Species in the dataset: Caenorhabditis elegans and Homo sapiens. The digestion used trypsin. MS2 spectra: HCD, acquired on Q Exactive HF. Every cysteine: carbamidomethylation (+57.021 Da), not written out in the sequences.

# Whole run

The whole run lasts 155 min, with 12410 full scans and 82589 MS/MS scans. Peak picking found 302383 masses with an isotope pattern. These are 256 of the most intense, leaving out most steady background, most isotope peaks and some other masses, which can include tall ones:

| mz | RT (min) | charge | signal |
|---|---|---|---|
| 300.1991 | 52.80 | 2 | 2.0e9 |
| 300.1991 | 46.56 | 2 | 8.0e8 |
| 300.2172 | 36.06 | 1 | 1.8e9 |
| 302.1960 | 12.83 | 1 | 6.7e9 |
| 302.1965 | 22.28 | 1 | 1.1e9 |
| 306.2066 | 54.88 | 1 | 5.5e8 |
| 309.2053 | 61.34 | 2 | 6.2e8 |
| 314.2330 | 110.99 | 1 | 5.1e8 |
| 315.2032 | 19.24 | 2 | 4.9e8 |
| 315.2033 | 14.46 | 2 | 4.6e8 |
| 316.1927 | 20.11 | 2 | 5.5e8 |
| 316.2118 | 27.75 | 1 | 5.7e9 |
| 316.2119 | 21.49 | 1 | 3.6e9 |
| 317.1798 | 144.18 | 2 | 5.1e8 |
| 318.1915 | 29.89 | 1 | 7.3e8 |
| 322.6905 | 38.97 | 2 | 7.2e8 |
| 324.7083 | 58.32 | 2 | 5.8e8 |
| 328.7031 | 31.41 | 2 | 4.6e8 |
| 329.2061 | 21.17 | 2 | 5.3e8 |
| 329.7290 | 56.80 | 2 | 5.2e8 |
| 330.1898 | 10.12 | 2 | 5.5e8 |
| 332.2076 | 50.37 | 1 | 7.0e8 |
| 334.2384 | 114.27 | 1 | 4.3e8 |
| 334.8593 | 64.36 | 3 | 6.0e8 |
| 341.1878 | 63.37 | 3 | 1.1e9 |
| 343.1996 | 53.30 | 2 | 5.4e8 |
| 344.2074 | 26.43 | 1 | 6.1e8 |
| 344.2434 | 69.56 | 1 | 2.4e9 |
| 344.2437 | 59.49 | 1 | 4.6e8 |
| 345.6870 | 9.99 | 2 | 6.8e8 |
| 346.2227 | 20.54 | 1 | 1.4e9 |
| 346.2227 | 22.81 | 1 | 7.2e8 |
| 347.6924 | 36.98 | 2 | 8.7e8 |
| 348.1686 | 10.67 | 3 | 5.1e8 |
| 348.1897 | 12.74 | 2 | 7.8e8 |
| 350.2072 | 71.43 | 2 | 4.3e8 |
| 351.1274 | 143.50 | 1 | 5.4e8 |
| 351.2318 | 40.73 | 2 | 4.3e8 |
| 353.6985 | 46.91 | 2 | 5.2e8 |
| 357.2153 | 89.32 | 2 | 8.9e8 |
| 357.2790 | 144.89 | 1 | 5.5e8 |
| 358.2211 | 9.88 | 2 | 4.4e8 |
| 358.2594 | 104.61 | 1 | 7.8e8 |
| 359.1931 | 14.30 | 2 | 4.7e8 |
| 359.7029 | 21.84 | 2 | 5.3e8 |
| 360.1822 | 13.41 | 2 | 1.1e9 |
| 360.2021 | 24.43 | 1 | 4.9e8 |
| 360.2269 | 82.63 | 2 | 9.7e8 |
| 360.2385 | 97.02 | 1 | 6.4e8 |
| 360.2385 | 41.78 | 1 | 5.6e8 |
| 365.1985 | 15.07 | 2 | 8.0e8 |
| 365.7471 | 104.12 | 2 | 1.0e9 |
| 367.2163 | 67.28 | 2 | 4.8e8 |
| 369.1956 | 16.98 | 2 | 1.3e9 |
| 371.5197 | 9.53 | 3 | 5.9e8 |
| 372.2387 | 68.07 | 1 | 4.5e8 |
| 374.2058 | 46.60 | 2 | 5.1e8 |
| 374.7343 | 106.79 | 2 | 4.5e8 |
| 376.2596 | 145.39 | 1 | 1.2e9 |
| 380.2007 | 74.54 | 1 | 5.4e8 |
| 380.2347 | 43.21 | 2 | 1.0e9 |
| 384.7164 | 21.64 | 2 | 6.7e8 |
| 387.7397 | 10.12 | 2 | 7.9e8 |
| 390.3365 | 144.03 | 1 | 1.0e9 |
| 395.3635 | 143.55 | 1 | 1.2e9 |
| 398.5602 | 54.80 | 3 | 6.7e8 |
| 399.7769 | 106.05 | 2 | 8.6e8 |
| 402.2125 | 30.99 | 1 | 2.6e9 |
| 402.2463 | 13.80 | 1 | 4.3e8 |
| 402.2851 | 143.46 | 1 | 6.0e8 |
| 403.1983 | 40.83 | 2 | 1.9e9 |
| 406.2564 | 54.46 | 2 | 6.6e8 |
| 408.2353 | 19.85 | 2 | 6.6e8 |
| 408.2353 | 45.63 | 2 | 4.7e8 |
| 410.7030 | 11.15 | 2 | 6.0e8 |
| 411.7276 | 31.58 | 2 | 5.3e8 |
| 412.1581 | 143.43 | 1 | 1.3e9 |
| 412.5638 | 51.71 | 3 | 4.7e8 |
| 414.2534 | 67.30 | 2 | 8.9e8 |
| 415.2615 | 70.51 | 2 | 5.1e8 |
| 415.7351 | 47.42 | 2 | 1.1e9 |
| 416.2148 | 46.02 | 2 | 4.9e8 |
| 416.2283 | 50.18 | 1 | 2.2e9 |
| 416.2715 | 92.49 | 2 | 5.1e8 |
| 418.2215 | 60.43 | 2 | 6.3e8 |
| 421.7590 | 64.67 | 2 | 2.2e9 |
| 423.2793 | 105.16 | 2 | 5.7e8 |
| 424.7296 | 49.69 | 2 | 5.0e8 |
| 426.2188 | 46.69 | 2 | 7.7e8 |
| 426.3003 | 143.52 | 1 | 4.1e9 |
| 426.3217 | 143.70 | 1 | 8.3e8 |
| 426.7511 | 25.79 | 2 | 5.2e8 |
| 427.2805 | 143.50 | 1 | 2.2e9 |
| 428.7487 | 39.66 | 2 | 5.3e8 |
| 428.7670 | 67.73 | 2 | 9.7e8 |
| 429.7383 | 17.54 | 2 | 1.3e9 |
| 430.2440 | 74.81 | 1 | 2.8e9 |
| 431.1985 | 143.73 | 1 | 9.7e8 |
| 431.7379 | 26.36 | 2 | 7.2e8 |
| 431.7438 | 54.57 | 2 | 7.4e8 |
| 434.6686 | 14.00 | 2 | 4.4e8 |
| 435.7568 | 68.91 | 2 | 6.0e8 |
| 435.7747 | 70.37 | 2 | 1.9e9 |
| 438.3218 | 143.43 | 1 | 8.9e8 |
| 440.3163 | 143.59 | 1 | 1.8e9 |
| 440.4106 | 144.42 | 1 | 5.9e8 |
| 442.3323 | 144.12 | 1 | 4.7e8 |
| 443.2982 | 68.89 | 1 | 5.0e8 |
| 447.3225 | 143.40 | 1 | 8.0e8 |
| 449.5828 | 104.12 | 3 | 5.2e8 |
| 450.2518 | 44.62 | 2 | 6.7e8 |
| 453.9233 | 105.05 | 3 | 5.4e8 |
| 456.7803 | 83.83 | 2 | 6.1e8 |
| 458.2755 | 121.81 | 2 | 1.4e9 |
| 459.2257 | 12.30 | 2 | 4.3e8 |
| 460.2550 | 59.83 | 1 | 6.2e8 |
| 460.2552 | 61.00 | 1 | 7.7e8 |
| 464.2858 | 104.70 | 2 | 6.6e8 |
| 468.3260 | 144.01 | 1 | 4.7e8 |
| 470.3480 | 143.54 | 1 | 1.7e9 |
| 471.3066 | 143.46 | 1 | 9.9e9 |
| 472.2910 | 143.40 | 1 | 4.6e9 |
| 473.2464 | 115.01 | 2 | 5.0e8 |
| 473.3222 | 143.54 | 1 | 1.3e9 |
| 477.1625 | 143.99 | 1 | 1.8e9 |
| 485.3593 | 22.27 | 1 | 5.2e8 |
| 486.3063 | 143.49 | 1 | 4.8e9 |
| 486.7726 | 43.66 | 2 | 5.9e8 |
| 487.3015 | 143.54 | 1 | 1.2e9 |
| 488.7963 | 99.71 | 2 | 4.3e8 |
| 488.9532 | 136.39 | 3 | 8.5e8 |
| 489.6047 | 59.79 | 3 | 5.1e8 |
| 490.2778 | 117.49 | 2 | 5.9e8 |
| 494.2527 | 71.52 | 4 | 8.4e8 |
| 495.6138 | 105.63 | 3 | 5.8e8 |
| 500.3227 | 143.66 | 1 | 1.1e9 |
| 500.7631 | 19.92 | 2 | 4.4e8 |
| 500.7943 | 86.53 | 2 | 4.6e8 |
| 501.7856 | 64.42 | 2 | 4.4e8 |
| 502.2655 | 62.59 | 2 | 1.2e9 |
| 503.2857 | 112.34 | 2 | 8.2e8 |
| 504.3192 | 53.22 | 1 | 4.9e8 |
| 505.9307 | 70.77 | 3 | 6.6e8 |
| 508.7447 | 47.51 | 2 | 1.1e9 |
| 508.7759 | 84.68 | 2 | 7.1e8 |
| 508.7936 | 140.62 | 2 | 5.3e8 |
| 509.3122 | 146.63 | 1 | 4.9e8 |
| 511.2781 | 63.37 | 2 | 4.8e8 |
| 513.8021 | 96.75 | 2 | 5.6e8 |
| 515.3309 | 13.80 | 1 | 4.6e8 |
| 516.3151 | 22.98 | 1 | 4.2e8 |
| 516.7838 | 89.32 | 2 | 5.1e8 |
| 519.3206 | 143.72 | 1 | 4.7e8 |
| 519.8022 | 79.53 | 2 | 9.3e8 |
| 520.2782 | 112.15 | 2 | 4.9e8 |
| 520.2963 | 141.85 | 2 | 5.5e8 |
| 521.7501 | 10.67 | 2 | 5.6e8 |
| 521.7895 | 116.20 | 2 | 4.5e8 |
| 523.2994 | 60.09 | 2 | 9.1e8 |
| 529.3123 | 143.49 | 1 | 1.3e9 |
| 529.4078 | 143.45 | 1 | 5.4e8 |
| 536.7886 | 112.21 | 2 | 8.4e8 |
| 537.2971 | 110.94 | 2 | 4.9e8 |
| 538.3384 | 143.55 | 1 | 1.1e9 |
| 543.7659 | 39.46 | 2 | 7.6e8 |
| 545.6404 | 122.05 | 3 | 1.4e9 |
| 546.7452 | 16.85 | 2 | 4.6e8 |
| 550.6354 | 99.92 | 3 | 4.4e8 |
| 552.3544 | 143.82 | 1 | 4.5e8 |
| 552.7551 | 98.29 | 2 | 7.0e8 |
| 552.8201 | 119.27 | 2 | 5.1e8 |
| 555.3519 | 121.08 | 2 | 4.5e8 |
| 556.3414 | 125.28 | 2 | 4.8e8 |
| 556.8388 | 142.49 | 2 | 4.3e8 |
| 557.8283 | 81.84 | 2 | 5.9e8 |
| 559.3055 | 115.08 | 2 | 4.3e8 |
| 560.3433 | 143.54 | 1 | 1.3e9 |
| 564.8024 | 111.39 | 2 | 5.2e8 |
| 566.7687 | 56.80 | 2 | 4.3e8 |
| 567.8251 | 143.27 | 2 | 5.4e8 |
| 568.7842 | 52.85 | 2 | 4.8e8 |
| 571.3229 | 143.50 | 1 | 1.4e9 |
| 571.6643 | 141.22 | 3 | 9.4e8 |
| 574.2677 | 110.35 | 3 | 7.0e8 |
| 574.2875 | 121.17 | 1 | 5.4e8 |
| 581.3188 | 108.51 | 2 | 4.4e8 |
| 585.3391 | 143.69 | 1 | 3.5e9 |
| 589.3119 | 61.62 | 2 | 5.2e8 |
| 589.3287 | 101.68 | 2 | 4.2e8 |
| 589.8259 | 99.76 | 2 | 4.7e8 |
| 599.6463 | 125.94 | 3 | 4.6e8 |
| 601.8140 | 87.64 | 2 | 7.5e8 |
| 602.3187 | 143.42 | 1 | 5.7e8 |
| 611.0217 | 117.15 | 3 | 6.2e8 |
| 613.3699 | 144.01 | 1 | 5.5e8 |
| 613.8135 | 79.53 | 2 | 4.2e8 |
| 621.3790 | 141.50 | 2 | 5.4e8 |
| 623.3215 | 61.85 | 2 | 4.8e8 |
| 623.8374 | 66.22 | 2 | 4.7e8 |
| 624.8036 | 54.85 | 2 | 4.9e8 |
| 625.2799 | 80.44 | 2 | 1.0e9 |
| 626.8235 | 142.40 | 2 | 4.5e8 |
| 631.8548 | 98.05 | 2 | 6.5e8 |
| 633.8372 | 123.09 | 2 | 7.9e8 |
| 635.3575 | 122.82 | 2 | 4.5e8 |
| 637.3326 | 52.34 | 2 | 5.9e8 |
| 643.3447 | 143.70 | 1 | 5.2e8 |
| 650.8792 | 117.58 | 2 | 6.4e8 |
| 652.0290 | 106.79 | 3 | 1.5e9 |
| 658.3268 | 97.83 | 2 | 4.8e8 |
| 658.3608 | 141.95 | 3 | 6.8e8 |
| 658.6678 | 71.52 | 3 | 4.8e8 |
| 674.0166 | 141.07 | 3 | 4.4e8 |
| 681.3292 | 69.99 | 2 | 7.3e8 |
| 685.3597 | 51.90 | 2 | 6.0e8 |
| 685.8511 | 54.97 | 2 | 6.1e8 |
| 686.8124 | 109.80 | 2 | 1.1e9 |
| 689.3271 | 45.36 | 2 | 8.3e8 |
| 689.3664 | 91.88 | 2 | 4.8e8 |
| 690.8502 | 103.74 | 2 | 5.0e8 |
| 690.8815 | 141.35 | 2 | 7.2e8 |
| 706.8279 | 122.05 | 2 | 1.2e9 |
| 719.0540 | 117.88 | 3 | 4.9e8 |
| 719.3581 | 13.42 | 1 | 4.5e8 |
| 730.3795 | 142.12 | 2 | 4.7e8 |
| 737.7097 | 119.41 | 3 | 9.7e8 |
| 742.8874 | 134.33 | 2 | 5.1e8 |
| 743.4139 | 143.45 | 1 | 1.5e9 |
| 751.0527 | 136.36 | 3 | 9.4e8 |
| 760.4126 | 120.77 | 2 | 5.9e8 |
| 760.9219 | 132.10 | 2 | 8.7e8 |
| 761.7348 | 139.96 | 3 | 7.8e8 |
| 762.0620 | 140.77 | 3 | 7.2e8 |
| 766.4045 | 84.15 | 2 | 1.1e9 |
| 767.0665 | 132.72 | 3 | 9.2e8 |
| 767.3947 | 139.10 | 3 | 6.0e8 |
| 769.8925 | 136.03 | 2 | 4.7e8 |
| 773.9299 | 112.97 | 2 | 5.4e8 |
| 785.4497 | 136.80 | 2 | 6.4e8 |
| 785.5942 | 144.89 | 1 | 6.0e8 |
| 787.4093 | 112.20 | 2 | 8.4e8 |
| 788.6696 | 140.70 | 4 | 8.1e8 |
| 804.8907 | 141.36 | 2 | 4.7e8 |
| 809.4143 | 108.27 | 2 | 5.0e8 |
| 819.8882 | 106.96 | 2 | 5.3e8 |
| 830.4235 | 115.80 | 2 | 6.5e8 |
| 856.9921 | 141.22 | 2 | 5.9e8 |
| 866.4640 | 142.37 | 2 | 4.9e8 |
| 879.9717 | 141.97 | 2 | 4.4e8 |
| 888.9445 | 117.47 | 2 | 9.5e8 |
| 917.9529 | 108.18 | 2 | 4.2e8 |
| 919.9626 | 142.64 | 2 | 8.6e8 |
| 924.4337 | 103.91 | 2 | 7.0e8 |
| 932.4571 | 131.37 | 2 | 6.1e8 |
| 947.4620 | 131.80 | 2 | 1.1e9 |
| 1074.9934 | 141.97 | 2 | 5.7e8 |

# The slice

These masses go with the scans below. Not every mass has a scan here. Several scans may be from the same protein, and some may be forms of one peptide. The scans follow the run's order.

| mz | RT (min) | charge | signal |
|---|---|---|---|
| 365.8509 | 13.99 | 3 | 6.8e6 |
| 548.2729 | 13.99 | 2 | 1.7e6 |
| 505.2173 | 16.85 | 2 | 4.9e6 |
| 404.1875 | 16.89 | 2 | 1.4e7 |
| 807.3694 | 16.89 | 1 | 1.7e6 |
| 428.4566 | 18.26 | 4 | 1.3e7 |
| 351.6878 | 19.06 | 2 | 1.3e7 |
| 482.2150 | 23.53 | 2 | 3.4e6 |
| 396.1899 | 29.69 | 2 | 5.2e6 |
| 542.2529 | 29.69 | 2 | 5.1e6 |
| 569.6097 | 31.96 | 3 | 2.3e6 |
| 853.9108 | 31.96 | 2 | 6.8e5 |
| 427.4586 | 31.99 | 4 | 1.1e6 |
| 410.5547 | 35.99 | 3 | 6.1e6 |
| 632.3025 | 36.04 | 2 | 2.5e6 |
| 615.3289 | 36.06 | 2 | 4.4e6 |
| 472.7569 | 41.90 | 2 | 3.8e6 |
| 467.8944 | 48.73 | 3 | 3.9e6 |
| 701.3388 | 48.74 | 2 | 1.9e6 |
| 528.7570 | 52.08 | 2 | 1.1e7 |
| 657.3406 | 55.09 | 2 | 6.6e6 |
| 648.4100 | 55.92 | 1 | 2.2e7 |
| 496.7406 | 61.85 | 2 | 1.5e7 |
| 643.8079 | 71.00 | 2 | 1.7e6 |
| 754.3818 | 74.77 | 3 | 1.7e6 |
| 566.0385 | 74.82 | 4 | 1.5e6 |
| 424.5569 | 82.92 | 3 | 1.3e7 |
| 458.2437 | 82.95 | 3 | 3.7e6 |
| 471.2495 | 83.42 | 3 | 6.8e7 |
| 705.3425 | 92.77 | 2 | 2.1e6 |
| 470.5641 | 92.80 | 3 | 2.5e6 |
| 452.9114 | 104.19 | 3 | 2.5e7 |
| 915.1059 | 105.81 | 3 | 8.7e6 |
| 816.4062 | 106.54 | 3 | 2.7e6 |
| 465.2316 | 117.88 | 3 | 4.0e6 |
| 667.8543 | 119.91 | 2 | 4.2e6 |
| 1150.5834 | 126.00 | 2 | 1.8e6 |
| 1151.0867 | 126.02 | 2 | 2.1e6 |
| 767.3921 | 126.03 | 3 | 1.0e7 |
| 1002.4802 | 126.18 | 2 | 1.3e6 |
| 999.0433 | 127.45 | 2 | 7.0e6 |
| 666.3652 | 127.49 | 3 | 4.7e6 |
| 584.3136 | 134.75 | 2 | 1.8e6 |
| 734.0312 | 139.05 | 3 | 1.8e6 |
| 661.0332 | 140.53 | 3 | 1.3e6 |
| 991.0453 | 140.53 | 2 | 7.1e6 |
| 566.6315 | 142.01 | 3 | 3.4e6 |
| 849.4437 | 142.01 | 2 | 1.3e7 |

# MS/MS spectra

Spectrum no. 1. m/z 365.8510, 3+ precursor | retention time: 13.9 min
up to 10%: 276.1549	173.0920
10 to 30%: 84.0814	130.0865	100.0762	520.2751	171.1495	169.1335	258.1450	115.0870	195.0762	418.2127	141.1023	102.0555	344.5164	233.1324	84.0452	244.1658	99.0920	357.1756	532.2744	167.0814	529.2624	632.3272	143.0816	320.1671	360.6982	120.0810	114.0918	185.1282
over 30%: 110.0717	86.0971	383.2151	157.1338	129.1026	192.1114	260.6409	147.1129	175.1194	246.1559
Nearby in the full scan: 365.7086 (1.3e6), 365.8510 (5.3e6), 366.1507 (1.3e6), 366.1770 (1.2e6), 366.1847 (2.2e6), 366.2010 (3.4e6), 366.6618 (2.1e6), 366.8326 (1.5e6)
Putative peptide: M[Oxidation]IDSLHHAR, very high
Source protein: Intermediate filament protein ifa-4 (ifa-4, P90900)
Fragment ions:
175.12: y1
246.16: y2
383.22: y3
192.11: y3++
520.28: y4
260.64: y4++
360.70: y6++
418.21: y7++
233.13: a2
344.52: prec-CH4SO+++
86.10: immonium L/I
110.07: immonium H

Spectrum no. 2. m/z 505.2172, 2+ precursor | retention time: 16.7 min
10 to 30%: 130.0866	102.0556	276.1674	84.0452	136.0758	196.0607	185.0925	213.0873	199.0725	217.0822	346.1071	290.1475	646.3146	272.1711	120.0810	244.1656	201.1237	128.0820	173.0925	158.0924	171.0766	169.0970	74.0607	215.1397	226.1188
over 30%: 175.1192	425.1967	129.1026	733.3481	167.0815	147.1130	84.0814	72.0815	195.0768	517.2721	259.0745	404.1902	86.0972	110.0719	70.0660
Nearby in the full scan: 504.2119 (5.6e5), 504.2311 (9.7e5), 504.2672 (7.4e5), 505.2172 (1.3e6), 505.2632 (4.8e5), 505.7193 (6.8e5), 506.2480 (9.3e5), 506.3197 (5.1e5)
Putative peptide: EM[Oxidation]SELNDR, very high
Source protein: Intermediate filament protein ifa-4 (ifa-4, P90900)
Fragment ions:
175.12: y1
290.15: y2
404.19: y3
517.27: y4
646.31: y5
733.35: y6
158.09: y1-NH3
213.09: b2-CH4SO
259.07: b2-H2O
346.11: b3-H2O
102.06: a1
84.05: immonium E-H2O
86.10: immonium L/I

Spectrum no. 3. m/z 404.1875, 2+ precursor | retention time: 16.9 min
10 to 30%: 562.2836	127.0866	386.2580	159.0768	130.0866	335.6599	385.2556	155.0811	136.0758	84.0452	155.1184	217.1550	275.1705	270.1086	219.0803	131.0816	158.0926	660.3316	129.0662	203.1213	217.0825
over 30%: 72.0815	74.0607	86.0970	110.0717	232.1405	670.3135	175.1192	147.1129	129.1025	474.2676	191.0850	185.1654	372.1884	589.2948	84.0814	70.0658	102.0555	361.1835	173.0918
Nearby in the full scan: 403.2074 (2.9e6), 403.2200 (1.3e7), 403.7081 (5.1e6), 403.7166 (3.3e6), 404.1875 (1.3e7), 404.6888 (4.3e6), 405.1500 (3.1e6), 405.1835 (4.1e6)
Putative peptide: M[Oxidation]ADLEGR, very high
Source protein: Intermediate filament protein ifa-4 (ifa-4, P90900)
Fragment ions:
175.12: y1
232.14: y2
361.18: y3
474.27: y4
589.29: y5
660.33: y6
219.08: b2
158.09: y1-NH3
155.08: b2-CH4SO
270.11: b3-CH4SO
191.09: a2
372.19: prec-CH4SO++
84.05: immonium E-H2O
86.10: immonium L/I
102.06: immonium E

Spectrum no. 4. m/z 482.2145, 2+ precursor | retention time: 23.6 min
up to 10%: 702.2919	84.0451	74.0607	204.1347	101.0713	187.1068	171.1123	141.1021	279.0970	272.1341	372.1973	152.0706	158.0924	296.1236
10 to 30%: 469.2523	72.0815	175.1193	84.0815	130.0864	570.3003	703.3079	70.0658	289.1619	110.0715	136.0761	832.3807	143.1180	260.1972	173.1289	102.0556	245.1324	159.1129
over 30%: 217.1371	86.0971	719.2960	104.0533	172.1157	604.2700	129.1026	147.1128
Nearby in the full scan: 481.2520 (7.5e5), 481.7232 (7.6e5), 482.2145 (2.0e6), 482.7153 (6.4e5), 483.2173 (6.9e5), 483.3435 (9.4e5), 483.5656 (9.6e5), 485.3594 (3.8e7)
Putative peptide: MLDGEENR, very high
Source protein: Intermediate filament protein ifa-4 (ifa-4, P90900)
Fragment ions:
175.12: y1
289.16: y2
604.27: y5
719.30: y6
832.38: y7
245.13: b2
158.09: y1-NH3
272.13: y2-NH3
217.14: a2
84.05: immonium E-H2O
86.10: immonium L/I
102.06: immonium E
104.05: immonium M

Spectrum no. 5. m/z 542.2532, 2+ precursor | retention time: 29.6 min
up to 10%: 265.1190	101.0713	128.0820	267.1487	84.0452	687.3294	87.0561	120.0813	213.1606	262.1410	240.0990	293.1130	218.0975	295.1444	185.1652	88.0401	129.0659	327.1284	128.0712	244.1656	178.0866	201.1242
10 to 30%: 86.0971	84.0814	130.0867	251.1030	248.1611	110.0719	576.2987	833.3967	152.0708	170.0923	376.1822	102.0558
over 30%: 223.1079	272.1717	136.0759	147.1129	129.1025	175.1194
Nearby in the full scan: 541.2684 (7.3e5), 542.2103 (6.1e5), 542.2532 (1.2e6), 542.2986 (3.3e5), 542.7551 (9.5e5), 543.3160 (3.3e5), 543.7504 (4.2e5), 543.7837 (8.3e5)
Putative peptide: SYEQSLNDK, very high
Source protein: Intermediate filament protein ifa-4 (ifa-4, P90900)
Fragment ions:
147.11: y1
262.14: y2
376.18: y3
576.30: y5
833.40: y7
251.10: b2
129.10: y1-H2O
130.09: y1-NH3
687.33: y6-NH3
223.11: a2
201.12: internal SL
265.12: internal YE-CO
293.11: internal YE
84.05: immonium E-H2O
84.08: immonium K-NH3
86.10: immonium L/I
87.06: immonium N
88.04: immonium D
101.07: immonium Q
102.06: immonium E
136.08: immonium Y

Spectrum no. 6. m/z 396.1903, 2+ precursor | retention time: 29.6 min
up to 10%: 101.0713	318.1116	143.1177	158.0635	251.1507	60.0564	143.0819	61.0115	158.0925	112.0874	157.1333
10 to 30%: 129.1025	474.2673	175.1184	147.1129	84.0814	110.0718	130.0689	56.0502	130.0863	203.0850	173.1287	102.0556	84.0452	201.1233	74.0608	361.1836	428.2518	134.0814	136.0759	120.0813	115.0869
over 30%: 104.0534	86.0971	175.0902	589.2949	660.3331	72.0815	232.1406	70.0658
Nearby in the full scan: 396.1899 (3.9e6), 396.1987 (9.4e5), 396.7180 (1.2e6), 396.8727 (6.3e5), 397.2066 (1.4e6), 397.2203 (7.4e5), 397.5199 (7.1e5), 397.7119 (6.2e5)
Relative to scan 3, the neutral mass is about 15.99 Da lighter. Recurring here: scan 3's y1, y2, y3, y4, y5 and y6. Shifted by that mass: scan 3's b2 to 203.09.
Putative peptide: MADLEGR, very high
Source protein: Intermediate filament protein ifa-4 (ifa-4, P90900)
Fragment ions:
175.12: y1
232.14: y2
361.18: y3
474.27: y4
589.29: y5
660.33: y6
203.09: b2
318.11: b3
158.09: y1-NH3
175.09: a2
84.05: immonium E-H2O
86.10: immonium L/I
102.06: immonium E
104.05: immonium M
112.09: immonium R-NH3

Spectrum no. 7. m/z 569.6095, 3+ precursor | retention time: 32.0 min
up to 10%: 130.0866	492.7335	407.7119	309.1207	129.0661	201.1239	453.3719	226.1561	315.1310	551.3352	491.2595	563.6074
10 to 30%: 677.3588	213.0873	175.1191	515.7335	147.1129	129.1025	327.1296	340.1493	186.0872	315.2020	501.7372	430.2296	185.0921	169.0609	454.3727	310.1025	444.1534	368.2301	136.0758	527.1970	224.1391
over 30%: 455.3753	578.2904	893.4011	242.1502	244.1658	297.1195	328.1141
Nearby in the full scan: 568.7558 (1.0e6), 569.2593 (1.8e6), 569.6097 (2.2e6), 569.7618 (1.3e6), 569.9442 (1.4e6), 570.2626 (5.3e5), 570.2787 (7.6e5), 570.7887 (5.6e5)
Putative peptide: EIRSEYDHVSNTTR, high
Source protein: Intermediate filament protein ifa-4 (ifa-4, P90900)
Fragment ions:
175.12: y1
491.26: y4
578.29: y5
677.36: y6
407.71: y7++
893.40: b7
515.73: b8++
563.61: prec-H2O+++
136.08: immonium Y

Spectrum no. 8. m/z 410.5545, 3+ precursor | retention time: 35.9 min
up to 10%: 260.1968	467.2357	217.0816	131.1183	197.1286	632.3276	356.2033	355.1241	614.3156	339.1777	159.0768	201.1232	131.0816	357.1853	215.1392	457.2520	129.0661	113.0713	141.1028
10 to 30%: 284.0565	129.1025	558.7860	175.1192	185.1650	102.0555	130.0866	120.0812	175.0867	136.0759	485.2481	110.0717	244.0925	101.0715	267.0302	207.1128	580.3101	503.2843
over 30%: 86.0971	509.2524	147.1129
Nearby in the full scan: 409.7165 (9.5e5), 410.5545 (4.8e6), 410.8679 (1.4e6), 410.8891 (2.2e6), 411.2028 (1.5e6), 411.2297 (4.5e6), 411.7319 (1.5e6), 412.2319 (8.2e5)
Putative peptide: ERAQLEDQIK, very high
Source protein: Intermediate filament protein ifa-4 (ifa-4, P90900)
Fragment ions:
147.11: y1
260.20: y2
503.28: y4
632.33: y5
357.19: b3
485.25: b4
129.10: y1-H2O
130.09: y1-NH3
614.32: y5-H2O
339.18: b3-H2O
467.24: b4-H2O
102.06: a1
457.25: a4
244.09: internal DQ
356.20: internal RAQ
86.10: immonium L/I
101.07: immonium Q

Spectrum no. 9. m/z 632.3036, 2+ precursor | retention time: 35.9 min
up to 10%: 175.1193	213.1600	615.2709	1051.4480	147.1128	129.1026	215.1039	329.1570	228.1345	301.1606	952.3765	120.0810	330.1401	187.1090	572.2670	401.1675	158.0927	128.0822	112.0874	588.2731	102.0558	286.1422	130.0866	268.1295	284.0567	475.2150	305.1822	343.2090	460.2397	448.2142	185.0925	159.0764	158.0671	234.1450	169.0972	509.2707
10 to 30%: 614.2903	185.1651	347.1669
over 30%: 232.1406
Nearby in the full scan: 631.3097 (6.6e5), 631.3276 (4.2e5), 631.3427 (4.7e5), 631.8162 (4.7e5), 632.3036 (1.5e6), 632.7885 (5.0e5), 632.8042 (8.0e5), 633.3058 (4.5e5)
Putative peptide: IVVSSDEEEEK, high
Source protein: Probable uridine-cytidine kinase (B0001.4, Q17413)
Fragment ions:
147.11: y1
952.38: y8
1051.45: y9
213.16: b2
129.10: y1-H2O
130.09: y1-NH3
185.17: a2
102.06: immonium E

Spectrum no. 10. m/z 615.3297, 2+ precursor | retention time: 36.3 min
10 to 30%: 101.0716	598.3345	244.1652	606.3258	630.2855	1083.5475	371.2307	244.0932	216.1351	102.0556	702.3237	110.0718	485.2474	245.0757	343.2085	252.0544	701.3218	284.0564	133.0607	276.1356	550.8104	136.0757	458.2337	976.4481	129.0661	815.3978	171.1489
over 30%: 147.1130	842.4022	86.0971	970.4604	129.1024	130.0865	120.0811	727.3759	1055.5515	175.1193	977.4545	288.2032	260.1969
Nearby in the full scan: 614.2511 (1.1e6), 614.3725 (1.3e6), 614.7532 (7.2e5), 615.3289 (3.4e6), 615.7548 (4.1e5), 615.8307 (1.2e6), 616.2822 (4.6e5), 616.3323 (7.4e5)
The same neutral mass as scan 8, in a different charge state and at about the same time. Recurring here: that scan's b4, y1 and y2.
Putative peptide: ERAQLEDQIK, very high
Source protein: Intermediate filament protein ifa-4 (ifa-4, P90900)
Fragment ions:
147.11: y1
260.20: y2
550.81: y9++
485.25: b4
598.33: b5
727.38: b6
842.40: b7
970.46: b8
1083.55: b9
129.10: y1-H2O
130.09: y1-NH3
371.23: y3-NH3
102.06: a1
1055.55: a9
606.33: prec-H2O++
244.09: internal DQ
245.08: internal ED
86.10: immonium L/I
101.07: immonium Q

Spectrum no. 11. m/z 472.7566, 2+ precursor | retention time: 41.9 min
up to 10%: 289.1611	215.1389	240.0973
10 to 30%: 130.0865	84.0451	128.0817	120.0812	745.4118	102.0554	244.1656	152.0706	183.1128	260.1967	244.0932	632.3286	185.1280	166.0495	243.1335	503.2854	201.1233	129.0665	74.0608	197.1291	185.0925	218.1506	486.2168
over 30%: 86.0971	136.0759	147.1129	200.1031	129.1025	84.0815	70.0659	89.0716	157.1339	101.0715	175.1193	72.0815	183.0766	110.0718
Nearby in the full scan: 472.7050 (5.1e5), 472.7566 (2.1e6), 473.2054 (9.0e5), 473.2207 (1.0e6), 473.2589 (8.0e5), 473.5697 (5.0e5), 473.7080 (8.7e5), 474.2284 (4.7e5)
Relative to scan 8, the neutral mass is about 285.14 Da lighter. The peaks in common include scan 8's y1, y2, y4 and y5. Shifted by that mass: scan 8's b4 to 200.10 (b2 here).
Putative peptide: AQLEDQIK, very high
Source protein: Intermediate filament protein ifa-4 (ifa-4, P90900)
Fragment ions:
147.11: y1
260.20: y2
503.29: y4
632.33: y5
745.41: y6
200.10: b2
129.10: y1-H2O
130.09: y1-NH3
183.08: b2-NH3
486.22: internal QLED
84.05: immonium E-H2O
84.08: immonium K-NH3
86.10: immonium L/I
101.07: immonium Q
102.06: immonium E

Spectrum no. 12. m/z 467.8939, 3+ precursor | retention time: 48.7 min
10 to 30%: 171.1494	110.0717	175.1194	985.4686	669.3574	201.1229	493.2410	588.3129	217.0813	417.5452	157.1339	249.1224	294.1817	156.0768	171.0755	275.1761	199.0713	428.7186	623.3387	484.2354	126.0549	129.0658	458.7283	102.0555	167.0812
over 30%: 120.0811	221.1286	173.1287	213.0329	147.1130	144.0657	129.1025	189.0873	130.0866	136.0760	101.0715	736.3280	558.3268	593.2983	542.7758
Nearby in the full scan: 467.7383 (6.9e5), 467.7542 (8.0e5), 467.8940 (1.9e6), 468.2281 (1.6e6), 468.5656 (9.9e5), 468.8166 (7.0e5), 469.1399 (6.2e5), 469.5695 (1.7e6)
Putative peptide: DTTVENREYFK, very high
Source protein: Intermediate filament protein ifa-4 (ifa-4, P90900)
Fragment ions:
147.11: y1
294.18: y2
428.72: y6++
985.47: y7
493.24: y7++
542.78: y8++
593.30: y9++
217.08: b2
129.10: y1-H2O
130.09: y1-NH3
484.24: y7-H2O++
199.07: b2-H2O
189.09: a2
102.06: immonium E
120.08: immonium F
136.08: immonium Y

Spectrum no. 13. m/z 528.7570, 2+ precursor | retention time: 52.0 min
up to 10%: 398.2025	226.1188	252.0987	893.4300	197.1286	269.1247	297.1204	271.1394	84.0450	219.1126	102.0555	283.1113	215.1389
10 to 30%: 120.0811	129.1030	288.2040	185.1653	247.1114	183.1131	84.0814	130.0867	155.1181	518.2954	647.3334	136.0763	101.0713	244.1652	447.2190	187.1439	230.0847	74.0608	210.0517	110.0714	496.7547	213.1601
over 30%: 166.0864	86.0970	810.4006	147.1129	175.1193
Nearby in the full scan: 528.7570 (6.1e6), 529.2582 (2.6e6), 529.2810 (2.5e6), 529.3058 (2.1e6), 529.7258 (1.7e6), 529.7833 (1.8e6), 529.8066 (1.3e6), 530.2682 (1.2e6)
Putative peptide: VM[Oxidation]YETELR, very high
Source protein: Intermediate filament protein ifa-4 (ifa-4, P90900)
Fragment ions:
175.12: y1
288.20: y2
518.30: y4
647.33: y5
810.40: y6
247.11: b2
183.11: b2-CH4SO
496.75: prec-CH4SO++
74.06: immonium T
84.05: immonium E-H2O
86.10: immonium L/I
102.06: immonium E
136.08: immonium Y

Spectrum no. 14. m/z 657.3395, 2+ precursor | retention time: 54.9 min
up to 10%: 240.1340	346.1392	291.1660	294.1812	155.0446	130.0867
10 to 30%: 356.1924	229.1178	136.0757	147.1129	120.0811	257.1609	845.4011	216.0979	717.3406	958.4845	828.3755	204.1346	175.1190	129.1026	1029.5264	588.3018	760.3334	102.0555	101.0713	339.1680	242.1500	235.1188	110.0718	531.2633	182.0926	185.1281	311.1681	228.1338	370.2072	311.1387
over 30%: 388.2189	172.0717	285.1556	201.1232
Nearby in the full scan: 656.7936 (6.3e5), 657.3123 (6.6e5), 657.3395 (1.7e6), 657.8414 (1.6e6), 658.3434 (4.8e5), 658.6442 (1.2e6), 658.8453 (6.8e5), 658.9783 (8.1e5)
Putative peptide: GNIAIQEAEPSGK, very high
Source protein: Intermediate filament protein ifa-4 (ifa-4, P90900)
Fragment ions:
147.11: y1
204.13: y2
291.17: y3
388.22: y4
588.30: y6
717.34: y7
845.40: y8
958.48: y9
1029.53: y10
172.07: b2
285.16: b3
356.19: b4
129.10: y1-H2O
130.09: y1-NH3
370.21: y4-H2O
828.38: y8-NH3
155.04: b2-NH3
339.17: b4-NH3
257.16: a3
185.13: internal IA
228.13: internal NI
242.15: internal IQ
101.07: immonium Q
102.06: immonium E

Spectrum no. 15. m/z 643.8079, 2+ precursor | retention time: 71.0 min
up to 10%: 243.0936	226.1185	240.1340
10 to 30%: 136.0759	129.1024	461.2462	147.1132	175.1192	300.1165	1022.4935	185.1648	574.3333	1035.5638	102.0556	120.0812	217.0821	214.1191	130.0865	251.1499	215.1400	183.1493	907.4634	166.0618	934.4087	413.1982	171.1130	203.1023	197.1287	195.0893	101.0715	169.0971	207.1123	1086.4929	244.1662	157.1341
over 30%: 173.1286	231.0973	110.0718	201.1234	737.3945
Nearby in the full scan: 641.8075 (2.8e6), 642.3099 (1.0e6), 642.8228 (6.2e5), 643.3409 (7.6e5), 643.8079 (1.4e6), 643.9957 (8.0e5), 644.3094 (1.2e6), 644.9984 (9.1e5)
Putative peptide: SLDSM[Oxidation]YLTNAR, very high
Source protein: Putative serine protease K12H4.7 (K12H4.7, P34528)
Fragment ions:
175.12: y1
461.25: y4
574.33: y5
737.39: y6
1086.49: y9
201.12: b2
907.46: y8-CH4SO
1022.49: y9-CH4SO
173.13: a2
136.08: immonium Y

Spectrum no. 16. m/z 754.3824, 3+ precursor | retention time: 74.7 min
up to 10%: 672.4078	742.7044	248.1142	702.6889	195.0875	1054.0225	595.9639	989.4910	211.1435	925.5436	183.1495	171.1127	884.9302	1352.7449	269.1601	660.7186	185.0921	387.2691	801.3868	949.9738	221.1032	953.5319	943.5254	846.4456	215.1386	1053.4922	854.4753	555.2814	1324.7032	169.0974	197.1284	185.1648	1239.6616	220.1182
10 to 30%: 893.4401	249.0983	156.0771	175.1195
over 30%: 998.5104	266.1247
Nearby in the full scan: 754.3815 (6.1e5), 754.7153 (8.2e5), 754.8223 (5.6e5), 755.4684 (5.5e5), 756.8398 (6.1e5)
Putative peptide: HQPIPSNVNESDRDGVELVR, high
Source protein: Transmembrane protein (CELE_T22E5.6, Q22684)
Fragment ions:
175.12: y1
387.27: y3
672.41: y6
943.53: y8
801.39: y14++
893.44: y16++
949.97: y17++
998.51: y18++
266.12: b2
884.93: y16-NH3++
989.49: y18-H2O++
1054.02: y19-NH3++
248.11: b2-H2O
249.10: b2-NH3
183.15: internal PI-CO
185.09: internal PS
211.14: internal PI

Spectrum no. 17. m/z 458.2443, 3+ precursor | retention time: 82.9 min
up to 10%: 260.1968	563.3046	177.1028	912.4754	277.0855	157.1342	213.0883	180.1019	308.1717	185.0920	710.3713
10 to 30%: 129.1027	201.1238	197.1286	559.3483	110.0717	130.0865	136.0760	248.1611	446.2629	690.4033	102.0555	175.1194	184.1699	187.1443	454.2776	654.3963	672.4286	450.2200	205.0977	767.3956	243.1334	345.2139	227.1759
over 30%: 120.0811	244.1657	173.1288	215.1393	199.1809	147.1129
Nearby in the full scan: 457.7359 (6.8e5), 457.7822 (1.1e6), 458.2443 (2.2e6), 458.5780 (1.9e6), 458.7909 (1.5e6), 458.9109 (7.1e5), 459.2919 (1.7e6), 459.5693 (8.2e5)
Putative peptide: ISLM[Oxidation]EESIGHLK, very high
Source protein: Intermediate filament protein ifa-4 (ifa-4, P90900)
Fragment ions:
147.11: y1
260.20: y2
454.28: y4
654.40: y6
912.48: y8
201.12: b2
129.10: y1-H2O
130.09: y1-NH3
173.13: a2
308.17: internal IGH
102.06: immonium E
110.07: immonium H

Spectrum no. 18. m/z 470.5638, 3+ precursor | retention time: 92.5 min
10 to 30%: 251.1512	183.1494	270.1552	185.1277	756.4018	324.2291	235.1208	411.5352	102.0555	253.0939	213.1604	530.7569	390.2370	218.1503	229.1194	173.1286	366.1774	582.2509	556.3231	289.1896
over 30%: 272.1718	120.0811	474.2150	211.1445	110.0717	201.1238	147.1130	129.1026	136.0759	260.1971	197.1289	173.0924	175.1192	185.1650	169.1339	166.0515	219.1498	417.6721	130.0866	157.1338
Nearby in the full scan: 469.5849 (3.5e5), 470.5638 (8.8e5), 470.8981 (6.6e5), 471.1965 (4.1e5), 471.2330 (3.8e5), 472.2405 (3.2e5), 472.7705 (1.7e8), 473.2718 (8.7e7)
Putative peptide: IHDSEIHDLLAM[Oxidation], very high
Source protein: Intermediate filament protein ifa-4 (ifa-4, P90900)
Fragment ions:
166.05: y1
251.15: b2
366.18: b3
582.25: b5
474.22: b8++
530.76: b9++
173.09: y2-CH4SO
102.06: immonium E
110.07: immonium H

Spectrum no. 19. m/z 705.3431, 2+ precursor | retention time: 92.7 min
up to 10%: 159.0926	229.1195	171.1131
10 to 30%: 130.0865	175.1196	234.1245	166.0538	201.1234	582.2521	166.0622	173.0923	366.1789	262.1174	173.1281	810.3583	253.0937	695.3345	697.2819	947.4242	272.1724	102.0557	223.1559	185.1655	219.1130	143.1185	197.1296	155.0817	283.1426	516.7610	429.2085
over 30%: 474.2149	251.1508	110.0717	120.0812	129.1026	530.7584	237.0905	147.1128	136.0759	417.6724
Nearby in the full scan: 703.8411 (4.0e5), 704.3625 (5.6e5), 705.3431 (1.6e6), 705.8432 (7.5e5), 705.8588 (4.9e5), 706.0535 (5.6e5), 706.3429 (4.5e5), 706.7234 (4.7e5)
Same neutral mass as scan 18, at another charge and at about the same time. The peaks in common include that scan's b2, b3, b5, b8++, b9++ and y1.
Putative peptide: IHDSEIHDLLAM[Oxidation], very high
Source protein: Intermediate filament protein ifa-4 (ifa-4, P90900)
Fragment ions:
166.05: y1
237.09: y2
251.15: b2
366.18: b3
582.25: b5
695.33: b6
947.42: b8
474.21: b8++
530.76: b9++
173.09: y2-CH4SO
223.16: a2
201.12: internal DL-CO
229.12: internal DL
253.09: internal HD
102.06: immonium E
110.07: immonium H

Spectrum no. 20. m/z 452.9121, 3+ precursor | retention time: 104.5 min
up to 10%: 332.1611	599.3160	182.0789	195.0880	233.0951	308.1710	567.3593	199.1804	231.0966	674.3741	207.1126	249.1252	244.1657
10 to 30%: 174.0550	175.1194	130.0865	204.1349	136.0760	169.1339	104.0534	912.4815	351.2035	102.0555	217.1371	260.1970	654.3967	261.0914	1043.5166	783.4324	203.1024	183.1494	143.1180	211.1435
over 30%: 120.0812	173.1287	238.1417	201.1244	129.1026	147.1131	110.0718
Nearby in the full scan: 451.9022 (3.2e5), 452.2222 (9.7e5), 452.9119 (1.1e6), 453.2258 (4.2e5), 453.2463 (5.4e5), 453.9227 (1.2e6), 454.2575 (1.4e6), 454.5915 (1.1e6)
Relative to scan 17, the neutral mass is about 16.00 Da lighter. The peaks in common include that scan's b2, y1, y2, y6 and y8.
Putative peptide: ISLMEESIGHLK, very high
Source protein: Intermediate filament protein ifa-4 (ifa-4, P90900)
Fragment ions:
147.11: y1
260.20: y2
567.36: y5
654.40: y6
783.43: y7
912.48: y8
1043.52: y9
201.12: b2
129.10: y1-H2O
130.09: y1-NH3
173.13: a2
308.17: internal IGH
102.06: immonium E
104.05: immonium M
110.07: immonium H

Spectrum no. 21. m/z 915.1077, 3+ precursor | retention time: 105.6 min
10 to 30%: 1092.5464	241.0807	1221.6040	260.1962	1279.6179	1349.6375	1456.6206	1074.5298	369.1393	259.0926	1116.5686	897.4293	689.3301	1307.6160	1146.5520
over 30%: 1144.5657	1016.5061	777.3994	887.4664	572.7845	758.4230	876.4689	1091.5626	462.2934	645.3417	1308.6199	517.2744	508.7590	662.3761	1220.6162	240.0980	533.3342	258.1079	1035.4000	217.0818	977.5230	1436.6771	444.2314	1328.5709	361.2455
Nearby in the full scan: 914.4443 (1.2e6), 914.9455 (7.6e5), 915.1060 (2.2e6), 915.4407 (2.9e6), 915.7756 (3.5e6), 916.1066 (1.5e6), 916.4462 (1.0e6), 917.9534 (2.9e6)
Putative peptide: PVREYLEEQYSEENTVDEATTLK, very high
Source protein: Proteasome subunit alpha type-7 (pas-4, Q95005)
Fragment ions:
260.20: y2
361.25: y3
462.29: y4
533.33: y5
662.38: y6
777.40: y7
876.47: y8
977.52: y9
1091.56: y10
1220.62: y11
1349.64: y12
1436.68: y13
645.34: b5
758.42: b6
887.47: b7
444.23: b7++
1016.51: b8
508.76: b8++
1144.57: b9
572.78: b9++
1307.62: b10
1074.53: y10-NH3
689.33: b11-NH3++
1116.57: a9
217.08: internal SE
240.10: internal EQ-H2O
241.08: internal EE-H2O
258.11: internal EQ
259.09: internal EE

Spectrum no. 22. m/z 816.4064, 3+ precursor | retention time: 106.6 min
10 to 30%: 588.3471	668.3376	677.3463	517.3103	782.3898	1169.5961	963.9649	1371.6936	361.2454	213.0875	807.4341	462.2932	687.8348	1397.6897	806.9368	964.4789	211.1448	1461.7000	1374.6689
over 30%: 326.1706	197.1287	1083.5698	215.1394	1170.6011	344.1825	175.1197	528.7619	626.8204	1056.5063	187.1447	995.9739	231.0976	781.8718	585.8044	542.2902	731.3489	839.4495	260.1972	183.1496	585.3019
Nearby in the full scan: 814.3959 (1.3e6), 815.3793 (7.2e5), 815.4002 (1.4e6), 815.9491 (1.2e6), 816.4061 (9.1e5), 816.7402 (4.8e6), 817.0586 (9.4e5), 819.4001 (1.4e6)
Putative peptide: ITEIGGSNLTSGM[Oxidation]SPFGGHAASAIR, very high
Source protein: Intermediate filament protein ifa-4 (ifa-4, P90900)
Fragment ions:
175.12: y1
517.31: y5
588.35: y6
839.45: y9
1083.57: y11
542.29: y11++
1170.60: y12
585.80: y12++
1374.67: y14
687.83: y14++
731.35: y15++
781.87: y16++
995.97: y21++
215.14: b2
344.18: b3
1461.70: b15
1397.69: y15-CH4SO
197.13: b2-H2O
326.17: b3-H2O
187.14: a2
213.09: internal TE-H2O
231.10: internal TE

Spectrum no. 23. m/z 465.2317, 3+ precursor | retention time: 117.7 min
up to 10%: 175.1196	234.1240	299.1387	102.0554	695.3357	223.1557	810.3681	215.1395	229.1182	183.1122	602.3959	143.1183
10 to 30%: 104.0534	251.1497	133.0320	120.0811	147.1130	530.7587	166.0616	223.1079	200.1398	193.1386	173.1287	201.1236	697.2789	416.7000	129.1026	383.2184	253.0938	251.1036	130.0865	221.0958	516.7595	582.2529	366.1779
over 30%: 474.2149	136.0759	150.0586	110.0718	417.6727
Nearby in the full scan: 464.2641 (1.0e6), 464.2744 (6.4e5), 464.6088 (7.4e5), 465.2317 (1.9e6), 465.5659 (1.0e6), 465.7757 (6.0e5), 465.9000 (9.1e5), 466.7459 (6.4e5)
Compared with scan 18, this peptide measures about 16.00 Da lighter. Shared peaks include that scan's b2, b3, b5, b8++ and b9++. Shifted by that mass: scan 18's y1 to 150.06.
Putative peptide: IHDSEIHDLLAM, very high
Source protein: Intermediate filament protein ifa-4 (ifa-4, P90900)
Fragment ions:
150.06: y1
221.10: y2
251.15: b2
366.18: b3
582.25: b5
695.34: b6
416.70: b7++
474.21: b8++
530.76: b9++
223.16: a2
201.12: internal DL-CO
229.12: internal DL
253.09: internal HD
102.06: immonium E
104.05: immonium M
110.07: immonium H

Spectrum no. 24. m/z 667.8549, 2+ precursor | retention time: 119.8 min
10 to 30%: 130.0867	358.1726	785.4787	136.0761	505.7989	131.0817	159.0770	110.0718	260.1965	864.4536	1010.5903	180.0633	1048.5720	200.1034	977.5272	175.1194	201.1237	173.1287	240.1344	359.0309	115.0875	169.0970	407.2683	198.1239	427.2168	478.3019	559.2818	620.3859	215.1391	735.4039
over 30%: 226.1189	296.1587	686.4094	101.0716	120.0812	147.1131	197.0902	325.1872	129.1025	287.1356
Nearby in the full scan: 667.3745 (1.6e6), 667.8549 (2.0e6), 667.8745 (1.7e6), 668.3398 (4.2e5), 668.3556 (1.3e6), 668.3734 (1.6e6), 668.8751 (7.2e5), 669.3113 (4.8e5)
Putative peptide: SAQAIEDAAAFIK, very high
Source protein: Putative serine protease K12H4.7 (K12H4.7, P34528)
Fragment ions:
147.11: y1
260.20: y2
407.27: y3
478.30: y4
620.39: y6
735.40: y7
864.45: y8
977.53: y9
1048.57: y10
159.08: b2
287.14: b3
358.17: b4
129.10: y1-H2O
130.09: y1-NH3
131.08: a2
101.07: immonium Q
120.08: immonium F

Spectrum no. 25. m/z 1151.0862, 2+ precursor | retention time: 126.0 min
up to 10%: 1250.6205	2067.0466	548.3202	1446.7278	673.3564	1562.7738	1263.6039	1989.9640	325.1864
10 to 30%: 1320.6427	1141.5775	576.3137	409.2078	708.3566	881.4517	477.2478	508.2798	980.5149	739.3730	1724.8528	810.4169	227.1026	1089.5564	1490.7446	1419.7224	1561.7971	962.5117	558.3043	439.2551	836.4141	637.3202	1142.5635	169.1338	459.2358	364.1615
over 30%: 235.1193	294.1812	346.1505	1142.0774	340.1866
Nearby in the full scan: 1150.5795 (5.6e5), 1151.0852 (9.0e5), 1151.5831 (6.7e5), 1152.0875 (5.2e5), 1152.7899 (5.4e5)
Putative peptide: HPELVYAAVGSSGPVQAEVDFK as its M+1 isotope, very high
Source protein: Putative serine protease K12H4.7 (K12H4.7, P34528)
Fragment ions:
294.18: y2
409.21: y3
508.28: y4
637.32: y5
708.36: y6
836.41: y7
1089.56: y10
1320.64: y13
1419.72: y14
1490.74: y15
1561.80: y16
1724.85: y17
235.12: b2
364.16: b3
477.25: b4
576.31: b5
739.37: b6
810.42: b7
881.45: b8
980.51: b9
346.15: b3-H2O
459.24: b4-H2O
558.30: b5-H2O
962.51: b9-H2O
1250.62: b13-H2O
1446.73: b15-H2O
1989.96: b20-NH3
548.32: a5
1141.58: prec-H2O++
1142.08: prec-NH3++
227.10: internal PE
325.19: internal PVQ
340.19: internal PEL
439.26: internal PELV
673.36: internal PELVYA

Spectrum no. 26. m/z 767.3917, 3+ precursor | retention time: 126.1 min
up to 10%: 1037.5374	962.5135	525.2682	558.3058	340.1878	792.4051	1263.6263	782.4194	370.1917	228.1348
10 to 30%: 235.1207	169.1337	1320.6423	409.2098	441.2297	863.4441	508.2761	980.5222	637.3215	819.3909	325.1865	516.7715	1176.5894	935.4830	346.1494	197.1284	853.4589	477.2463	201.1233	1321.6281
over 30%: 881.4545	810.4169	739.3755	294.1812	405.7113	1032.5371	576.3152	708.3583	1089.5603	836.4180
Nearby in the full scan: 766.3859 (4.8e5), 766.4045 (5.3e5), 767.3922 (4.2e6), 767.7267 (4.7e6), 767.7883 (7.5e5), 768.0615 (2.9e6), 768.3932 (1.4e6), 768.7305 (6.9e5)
Putative peptide: HPELVYAAVGSSGPVQAEVDFK, very high
Source protein: Putative serine protease K12H4.7 (K12H4.7, P34528)
Fragment ions:
294.18: y2
409.21: y3
508.28: y4
637.32: y5
708.36: y6
836.42: y7
935.48: y8
1032.54: y9
516.77: y9++
1089.56: y10
1176.59: y11
1263.63: y12
1320.64: y13
235.12: b2
477.25: b4
576.32: b5
739.38: b6
370.19: b6++
810.42: b7
405.71: b7++
881.45: b8
441.23: b8++
980.52: b9
1037.54: b10
819.39: y7-NH3
346.15: b3-H2O
558.31: b5-H2O
792.41: b7-H2O
863.44: b8-H2O
962.51: b9-H2O
782.42: a7
853.46: a8
169.13: internal PV-CO
197.13: internal PV
228.13: internal VQ
325.19: internal PVQ
340.19: internal PEL
525.27: internal PVQAE

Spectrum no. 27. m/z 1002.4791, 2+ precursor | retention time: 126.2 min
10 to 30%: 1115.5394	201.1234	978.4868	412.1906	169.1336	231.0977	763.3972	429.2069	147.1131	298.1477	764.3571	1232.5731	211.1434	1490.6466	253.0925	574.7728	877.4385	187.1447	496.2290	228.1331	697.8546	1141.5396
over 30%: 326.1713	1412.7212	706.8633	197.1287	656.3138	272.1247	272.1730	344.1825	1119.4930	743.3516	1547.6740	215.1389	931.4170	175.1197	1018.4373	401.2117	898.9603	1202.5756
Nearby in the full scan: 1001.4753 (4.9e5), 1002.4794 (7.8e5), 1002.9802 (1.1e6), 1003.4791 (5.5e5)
Against scan 22, the neutral mass is about 443.25 Da lighter. The peaks in common include scan 22's b2 and b3. Moved by the same mass: that scan's y14 to 931.42 (y10 here).
Putative peptide: ITEIGGSNLTSGMSPFGGHAA, very high
Source protein: Intermediate filament protein ifa-4 (ifa-4, P90900)
Fragment ions:
298.15: y3
412.19: y5
656.31: y7
743.35: y8
931.42: y10
1018.44: y11
1119.49: y12
1232.57: y13
1490.65: y16
1547.67: y17
215.14: b2
344.18: b3
197.13: b2-H2O
326.17: b3-H2O
187.14: a2
228.13: internal NL
231.10: internal TE
496.23: internal PFGGH

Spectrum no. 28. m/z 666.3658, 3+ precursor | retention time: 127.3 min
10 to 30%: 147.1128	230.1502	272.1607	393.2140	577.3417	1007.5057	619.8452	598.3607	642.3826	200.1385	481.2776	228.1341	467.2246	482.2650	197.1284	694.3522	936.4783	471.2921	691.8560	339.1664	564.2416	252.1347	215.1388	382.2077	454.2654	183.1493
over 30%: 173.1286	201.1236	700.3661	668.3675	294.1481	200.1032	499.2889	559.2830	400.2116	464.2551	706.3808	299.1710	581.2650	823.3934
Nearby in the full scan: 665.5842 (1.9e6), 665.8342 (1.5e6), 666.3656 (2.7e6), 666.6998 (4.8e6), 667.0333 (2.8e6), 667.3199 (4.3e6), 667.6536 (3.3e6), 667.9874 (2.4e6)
Putative peptide: SLAQVVPPGSQNIEIAVM[Oxidation]K, very high
Source protein: Proteasome subunit alpha type-7 (pas-4, Q95005)
Fragment ions:
147.11: y1
294.15: y2
393.21: y3
464.26: y4
577.34: y5
706.38: y6
700.37: y13++
201.12: b2
272.16: b3
499.29: b5
598.36: b6
230.15: y2-CH4SO
642.38: y6-CH4SO
668.37: y13-CH4SO++
691.86: y13-NH3++
382.21: b4-H2O
481.28: b5-H2O
482.27: b5-NH3
173.13: a2
471.29: a5
197.13: internal VP
200.10: internal AQ
200.14: internal QV-CO
228.13: internal QV
252.13: internal PPG
299.17: internal AQV
339.17: internal PPGS
467.22: internal PPGSQ
581.27: internal PPGSQN

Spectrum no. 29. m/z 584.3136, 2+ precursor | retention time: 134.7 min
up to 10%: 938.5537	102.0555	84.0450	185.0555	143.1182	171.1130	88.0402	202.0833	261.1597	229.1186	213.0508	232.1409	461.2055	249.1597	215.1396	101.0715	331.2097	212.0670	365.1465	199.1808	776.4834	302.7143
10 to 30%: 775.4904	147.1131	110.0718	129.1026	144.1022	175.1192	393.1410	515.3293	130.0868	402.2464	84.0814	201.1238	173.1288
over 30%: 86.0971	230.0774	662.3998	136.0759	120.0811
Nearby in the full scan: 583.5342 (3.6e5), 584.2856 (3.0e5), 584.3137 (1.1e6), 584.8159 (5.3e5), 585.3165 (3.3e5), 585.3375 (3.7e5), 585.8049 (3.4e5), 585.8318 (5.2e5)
Putative peptide: DNYIFLAVGR, very high
Source protein: RNA helicase (vbh-1, Q65XX1)
Fragment ions:
175.12: y1
232.14: y2
331.21: y3
402.25: y4
515.33: y5
662.40: y6
775.49: y7
938.55: y8
230.08: b2
393.14: b3
212.07: b2-H2O
213.05: b2-NH3
88.04: a1
202.08: a2
365.15: a3
143.12: internal AV-CO
171.11: internal AV
261.16: internal IF
86.10: immonium L/I
120.08: immonium F
136.08: immonium Y

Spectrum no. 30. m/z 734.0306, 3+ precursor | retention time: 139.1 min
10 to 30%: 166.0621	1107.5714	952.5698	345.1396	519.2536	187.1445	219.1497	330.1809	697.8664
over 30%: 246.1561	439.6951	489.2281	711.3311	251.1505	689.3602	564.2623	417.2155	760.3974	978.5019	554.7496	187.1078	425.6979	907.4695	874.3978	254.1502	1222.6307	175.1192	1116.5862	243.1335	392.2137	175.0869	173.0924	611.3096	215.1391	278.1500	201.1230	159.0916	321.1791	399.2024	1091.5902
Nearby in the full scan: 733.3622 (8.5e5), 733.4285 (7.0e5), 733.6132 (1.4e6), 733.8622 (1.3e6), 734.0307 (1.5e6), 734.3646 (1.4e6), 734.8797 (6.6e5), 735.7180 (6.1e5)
Putative peptide: IHM[Oxidation]IDDHVMLAFAGLSADAR as its M+1 isotope, high
Source protein: Proteasome subunit alpha type-7 (pas-4, Q95005)
Fragment ions:
175.12: y1
246.16: y2
519.25: y5
689.36: y7
760.40: y8
907.47: y9
978.50: y10
1091.59: y11
1222.63: y12
251.15: b2
439.70: b7++
489.23: b8++
554.75: b9++
201.12: internal LS
345.14: internal SADA

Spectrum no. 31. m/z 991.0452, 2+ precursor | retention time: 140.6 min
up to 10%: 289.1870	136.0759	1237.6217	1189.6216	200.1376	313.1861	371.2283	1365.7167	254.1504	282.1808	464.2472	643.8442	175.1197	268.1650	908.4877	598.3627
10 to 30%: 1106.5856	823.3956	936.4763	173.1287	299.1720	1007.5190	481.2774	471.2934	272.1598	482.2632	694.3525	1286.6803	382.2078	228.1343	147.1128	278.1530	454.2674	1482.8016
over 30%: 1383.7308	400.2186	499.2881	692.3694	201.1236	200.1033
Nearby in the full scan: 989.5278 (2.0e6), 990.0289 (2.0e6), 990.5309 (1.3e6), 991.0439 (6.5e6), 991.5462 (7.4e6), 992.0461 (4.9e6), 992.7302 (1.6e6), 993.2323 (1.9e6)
Compared with scan 28, this peptide measures about 16.00 Da lighter. Recurring here: that scan's b2, b3, b5, b6 and y1. Moved by the same mass, divided by the ion's charge: scan 28's y2 to 278.15, y13++ to 692.37.
Putative peptide: SLAQVVPPGSQNIEIAVMK, very high
Source protein: Proteasome subunit alpha type-7 (pas-4, Q95005)
Fragment ions:
147.11: y1
278.15: y2
1189.62: y11
1286.68: y12
643.84: y12++
1383.73: y13
692.37: y13++
1482.80: y14
201.12: b2
272.16: b3
400.22: b4
499.29: b5
598.36: b6
1365.72: y13-H2O
254.15: b3-H2O
382.21: b4-H2O
481.28: b5-H2O
482.26: b5-NH3
173.13: a2
471.29: a5
200.10: internal AQ
200.14: internal QV-CO
228.13: internal QV
299.17: internal AQV
313.19: internal LAQ

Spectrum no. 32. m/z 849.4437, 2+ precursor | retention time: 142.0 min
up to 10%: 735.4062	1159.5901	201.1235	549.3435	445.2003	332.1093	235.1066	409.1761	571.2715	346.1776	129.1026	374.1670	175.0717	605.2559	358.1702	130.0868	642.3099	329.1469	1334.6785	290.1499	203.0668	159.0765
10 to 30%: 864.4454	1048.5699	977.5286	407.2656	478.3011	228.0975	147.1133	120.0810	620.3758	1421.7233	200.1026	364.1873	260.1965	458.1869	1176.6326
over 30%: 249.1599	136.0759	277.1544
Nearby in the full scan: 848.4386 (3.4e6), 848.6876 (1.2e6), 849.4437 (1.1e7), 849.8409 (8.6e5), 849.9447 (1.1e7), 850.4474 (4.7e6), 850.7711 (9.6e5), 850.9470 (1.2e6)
Against scan 24, this peptide measures about 363.18 Da heavier. Shared peaks include that scan's y2, y3, y4, y6, y7, y8, y9 and y10.
Putative peptide: YLSSAQAIEDAAAFIK, very high
Source protein: Putative serine protease K12H4.7 (K12H4.7, P34528)
Fragment ions:
147.11: y1
260.20: y2
407.27: y3
478.30: y4
549.34: y5
620.38: y6
735.41: y7
864.45: y8
977.53: y9
1048.57: y10
1176.63: y11
1334.68: y13
1421.72: y14
277.15: b2
364.19: b3
129.10: y1-H2O
130.09: y1-NH3
1159.59: y11-NH3
346.18: b3-H2O
249.16: a2
159.08: internal SA
175.07: internal SS
200.10: internal AQ
201.12: internal LS
290.15: internal AAF
329.15: internal DAAA
358.17: internal SAQA
374.17: internal SSAQ
120.08: immonium F
136.08: immonium Y

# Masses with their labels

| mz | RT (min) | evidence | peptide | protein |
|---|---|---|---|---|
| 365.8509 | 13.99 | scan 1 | M[Oxidation]IDSLHHAR | ifa-4 |
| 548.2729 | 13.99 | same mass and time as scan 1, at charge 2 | M[Oxidation]IDSLHHAR | ifa-4 |
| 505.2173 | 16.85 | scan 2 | EM[Oxidation]SELNDR | ifa-4 |
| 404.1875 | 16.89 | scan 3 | M[Oxidation]ADLEGR | ifa-4 |
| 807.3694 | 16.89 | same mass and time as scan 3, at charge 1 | M[Oxidation]ADLEGR | ifa-4 |
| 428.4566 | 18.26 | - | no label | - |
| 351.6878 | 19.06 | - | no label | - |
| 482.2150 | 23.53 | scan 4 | MLDGEENR | ifa-4 |
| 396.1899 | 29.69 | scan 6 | MADLEGR | ifa-4 |
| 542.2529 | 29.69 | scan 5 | SYEQSLNDK | ifa-4 |
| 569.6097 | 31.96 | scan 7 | EIRSEYDHVSNTTR | ifa-4 |
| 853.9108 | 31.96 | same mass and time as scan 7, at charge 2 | EIRSEYDHVSNTTR | ifa-4 |
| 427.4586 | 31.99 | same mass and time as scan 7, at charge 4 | EIRSEYDHVSNTTR | ifa-4 |
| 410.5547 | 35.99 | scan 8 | ERAQLEDQIK | ifa-4 |
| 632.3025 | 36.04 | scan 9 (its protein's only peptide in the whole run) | IVVSSDEEEEK | B0001.4 (rests on one peptide) |
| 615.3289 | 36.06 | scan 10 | ERAQLEDQIK | ifa-4 |
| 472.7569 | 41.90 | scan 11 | AQLEDQIK | ifa-4 |
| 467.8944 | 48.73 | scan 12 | DTTVENREYFK | ifa-4 |
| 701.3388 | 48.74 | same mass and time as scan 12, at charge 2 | DTTVENREYFK | ifa-4 |
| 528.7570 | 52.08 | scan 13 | VM[Oxidation]YETELR | ifa-4 |
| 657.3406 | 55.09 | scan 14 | GNIAIQEAEPSGK | ifa-4 |
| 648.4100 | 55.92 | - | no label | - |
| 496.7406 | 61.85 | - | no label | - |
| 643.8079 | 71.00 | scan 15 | SLDSM[Oxidation]YLTNAR | K12H4.7 |
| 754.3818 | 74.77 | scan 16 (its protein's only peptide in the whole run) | HQPIPSNVNESDRDGVELVR | Transmembrane protein (Q22684) (rests on one peptide) |
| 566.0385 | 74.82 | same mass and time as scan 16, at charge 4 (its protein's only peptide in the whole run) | HQPIPSNVNESDRDGVELVR | Transmembrane protein (Q22684) (rests on one peptide) |
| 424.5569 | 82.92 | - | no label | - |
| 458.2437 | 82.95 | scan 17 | ISLM[Oxidation]EESIGHLK | ifa-4 |
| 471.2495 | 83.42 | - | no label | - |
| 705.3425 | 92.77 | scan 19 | IHDSEIHDLLAM[Oxidation] | ifa-4 |
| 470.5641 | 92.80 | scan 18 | IHDSEIHDLLAM[Oxidation] | ifa-4 |
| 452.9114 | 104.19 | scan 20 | ISLMEESIGHLK | ifa-4 |
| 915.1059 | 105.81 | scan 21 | PVREYLEEQYSEENTVDEATTLK | pas-4 |
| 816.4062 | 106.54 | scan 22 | ITEIGGSNLTSGM[Oxidation]SPFGGHAASAIR | ifa-4 |
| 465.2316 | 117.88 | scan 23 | IHDSEIHDLLAM | ifa-4 |
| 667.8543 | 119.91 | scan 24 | SAQAIEDAAAFIK | K12H4.7 |
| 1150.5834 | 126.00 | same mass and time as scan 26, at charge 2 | HPELVYAAVGSSGPVQAEVDFK | K12H4.7 |
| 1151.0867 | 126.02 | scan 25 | HPELVYAAVGSSGPVQAEVDFK as its M+1 isotope | K12H4.7 |
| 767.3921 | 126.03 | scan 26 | HPELVYAAVGSSGPVQAEVDFK | K12H4.7 |
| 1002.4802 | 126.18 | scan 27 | ITEIGGSNLTSGMSPFGGHAA | ifa-4 |
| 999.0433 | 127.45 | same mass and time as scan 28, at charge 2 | SLAQVVPPGSQNIEIAVM[Oxidation]K | pas-4 |
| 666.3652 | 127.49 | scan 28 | SLAQVVPPGSQNIEIAVM[Oxidation]K | pas-4 |
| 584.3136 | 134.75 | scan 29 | DNYIFLAVGR | vbh-1 |
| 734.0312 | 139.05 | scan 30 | IHM[Oxidation]IDDHVMLAFAGLSADAR as its M+1 isotope | pas-4 |
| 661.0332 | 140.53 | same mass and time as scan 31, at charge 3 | SLAQVVPPGSQNIEIAVMK | pas-4 |
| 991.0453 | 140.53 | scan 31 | SLAQVVPPGSQNIEIAVMK | pas-4 |
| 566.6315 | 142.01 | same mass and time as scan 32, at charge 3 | YLSSAQAIEDAAAFIK | K12H4.7 |
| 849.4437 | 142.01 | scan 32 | YLSSAQAIEDAAAFIK | K12H4.7 |

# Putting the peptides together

- Scans 1, 2, 3, 4, 5, 6, 7, 8, 10, 11, 12, 13, 14, 17, 18, 19, 20, 22, 23 and 27: 15 peptides of Intermediate filament protein ifa-4 (ifa-4, P90900). These scans cover residues 40-64, 73-80, 118-125, 137-146, 194-205, 211-219, 249-260, 264-274, 283-296, 342-348, 369-377, 415-422 and 466-478 of its 575 residues.
- Scans 15, 24, 25, 26 and 32: 4 peptides of Putative serine protease K12H4.7 (K12H4.7, P34528). These scans cover residues 152-167, 200-221 and 486-496 of its 510 residues.
- Scans 21, 28, 30 and 31: 3 peptides of Proteasome subunit alpha type-7 (pas-4, Q95005). These scans cover residues 63-82, 168-190 and 195-213 of its 253 residues.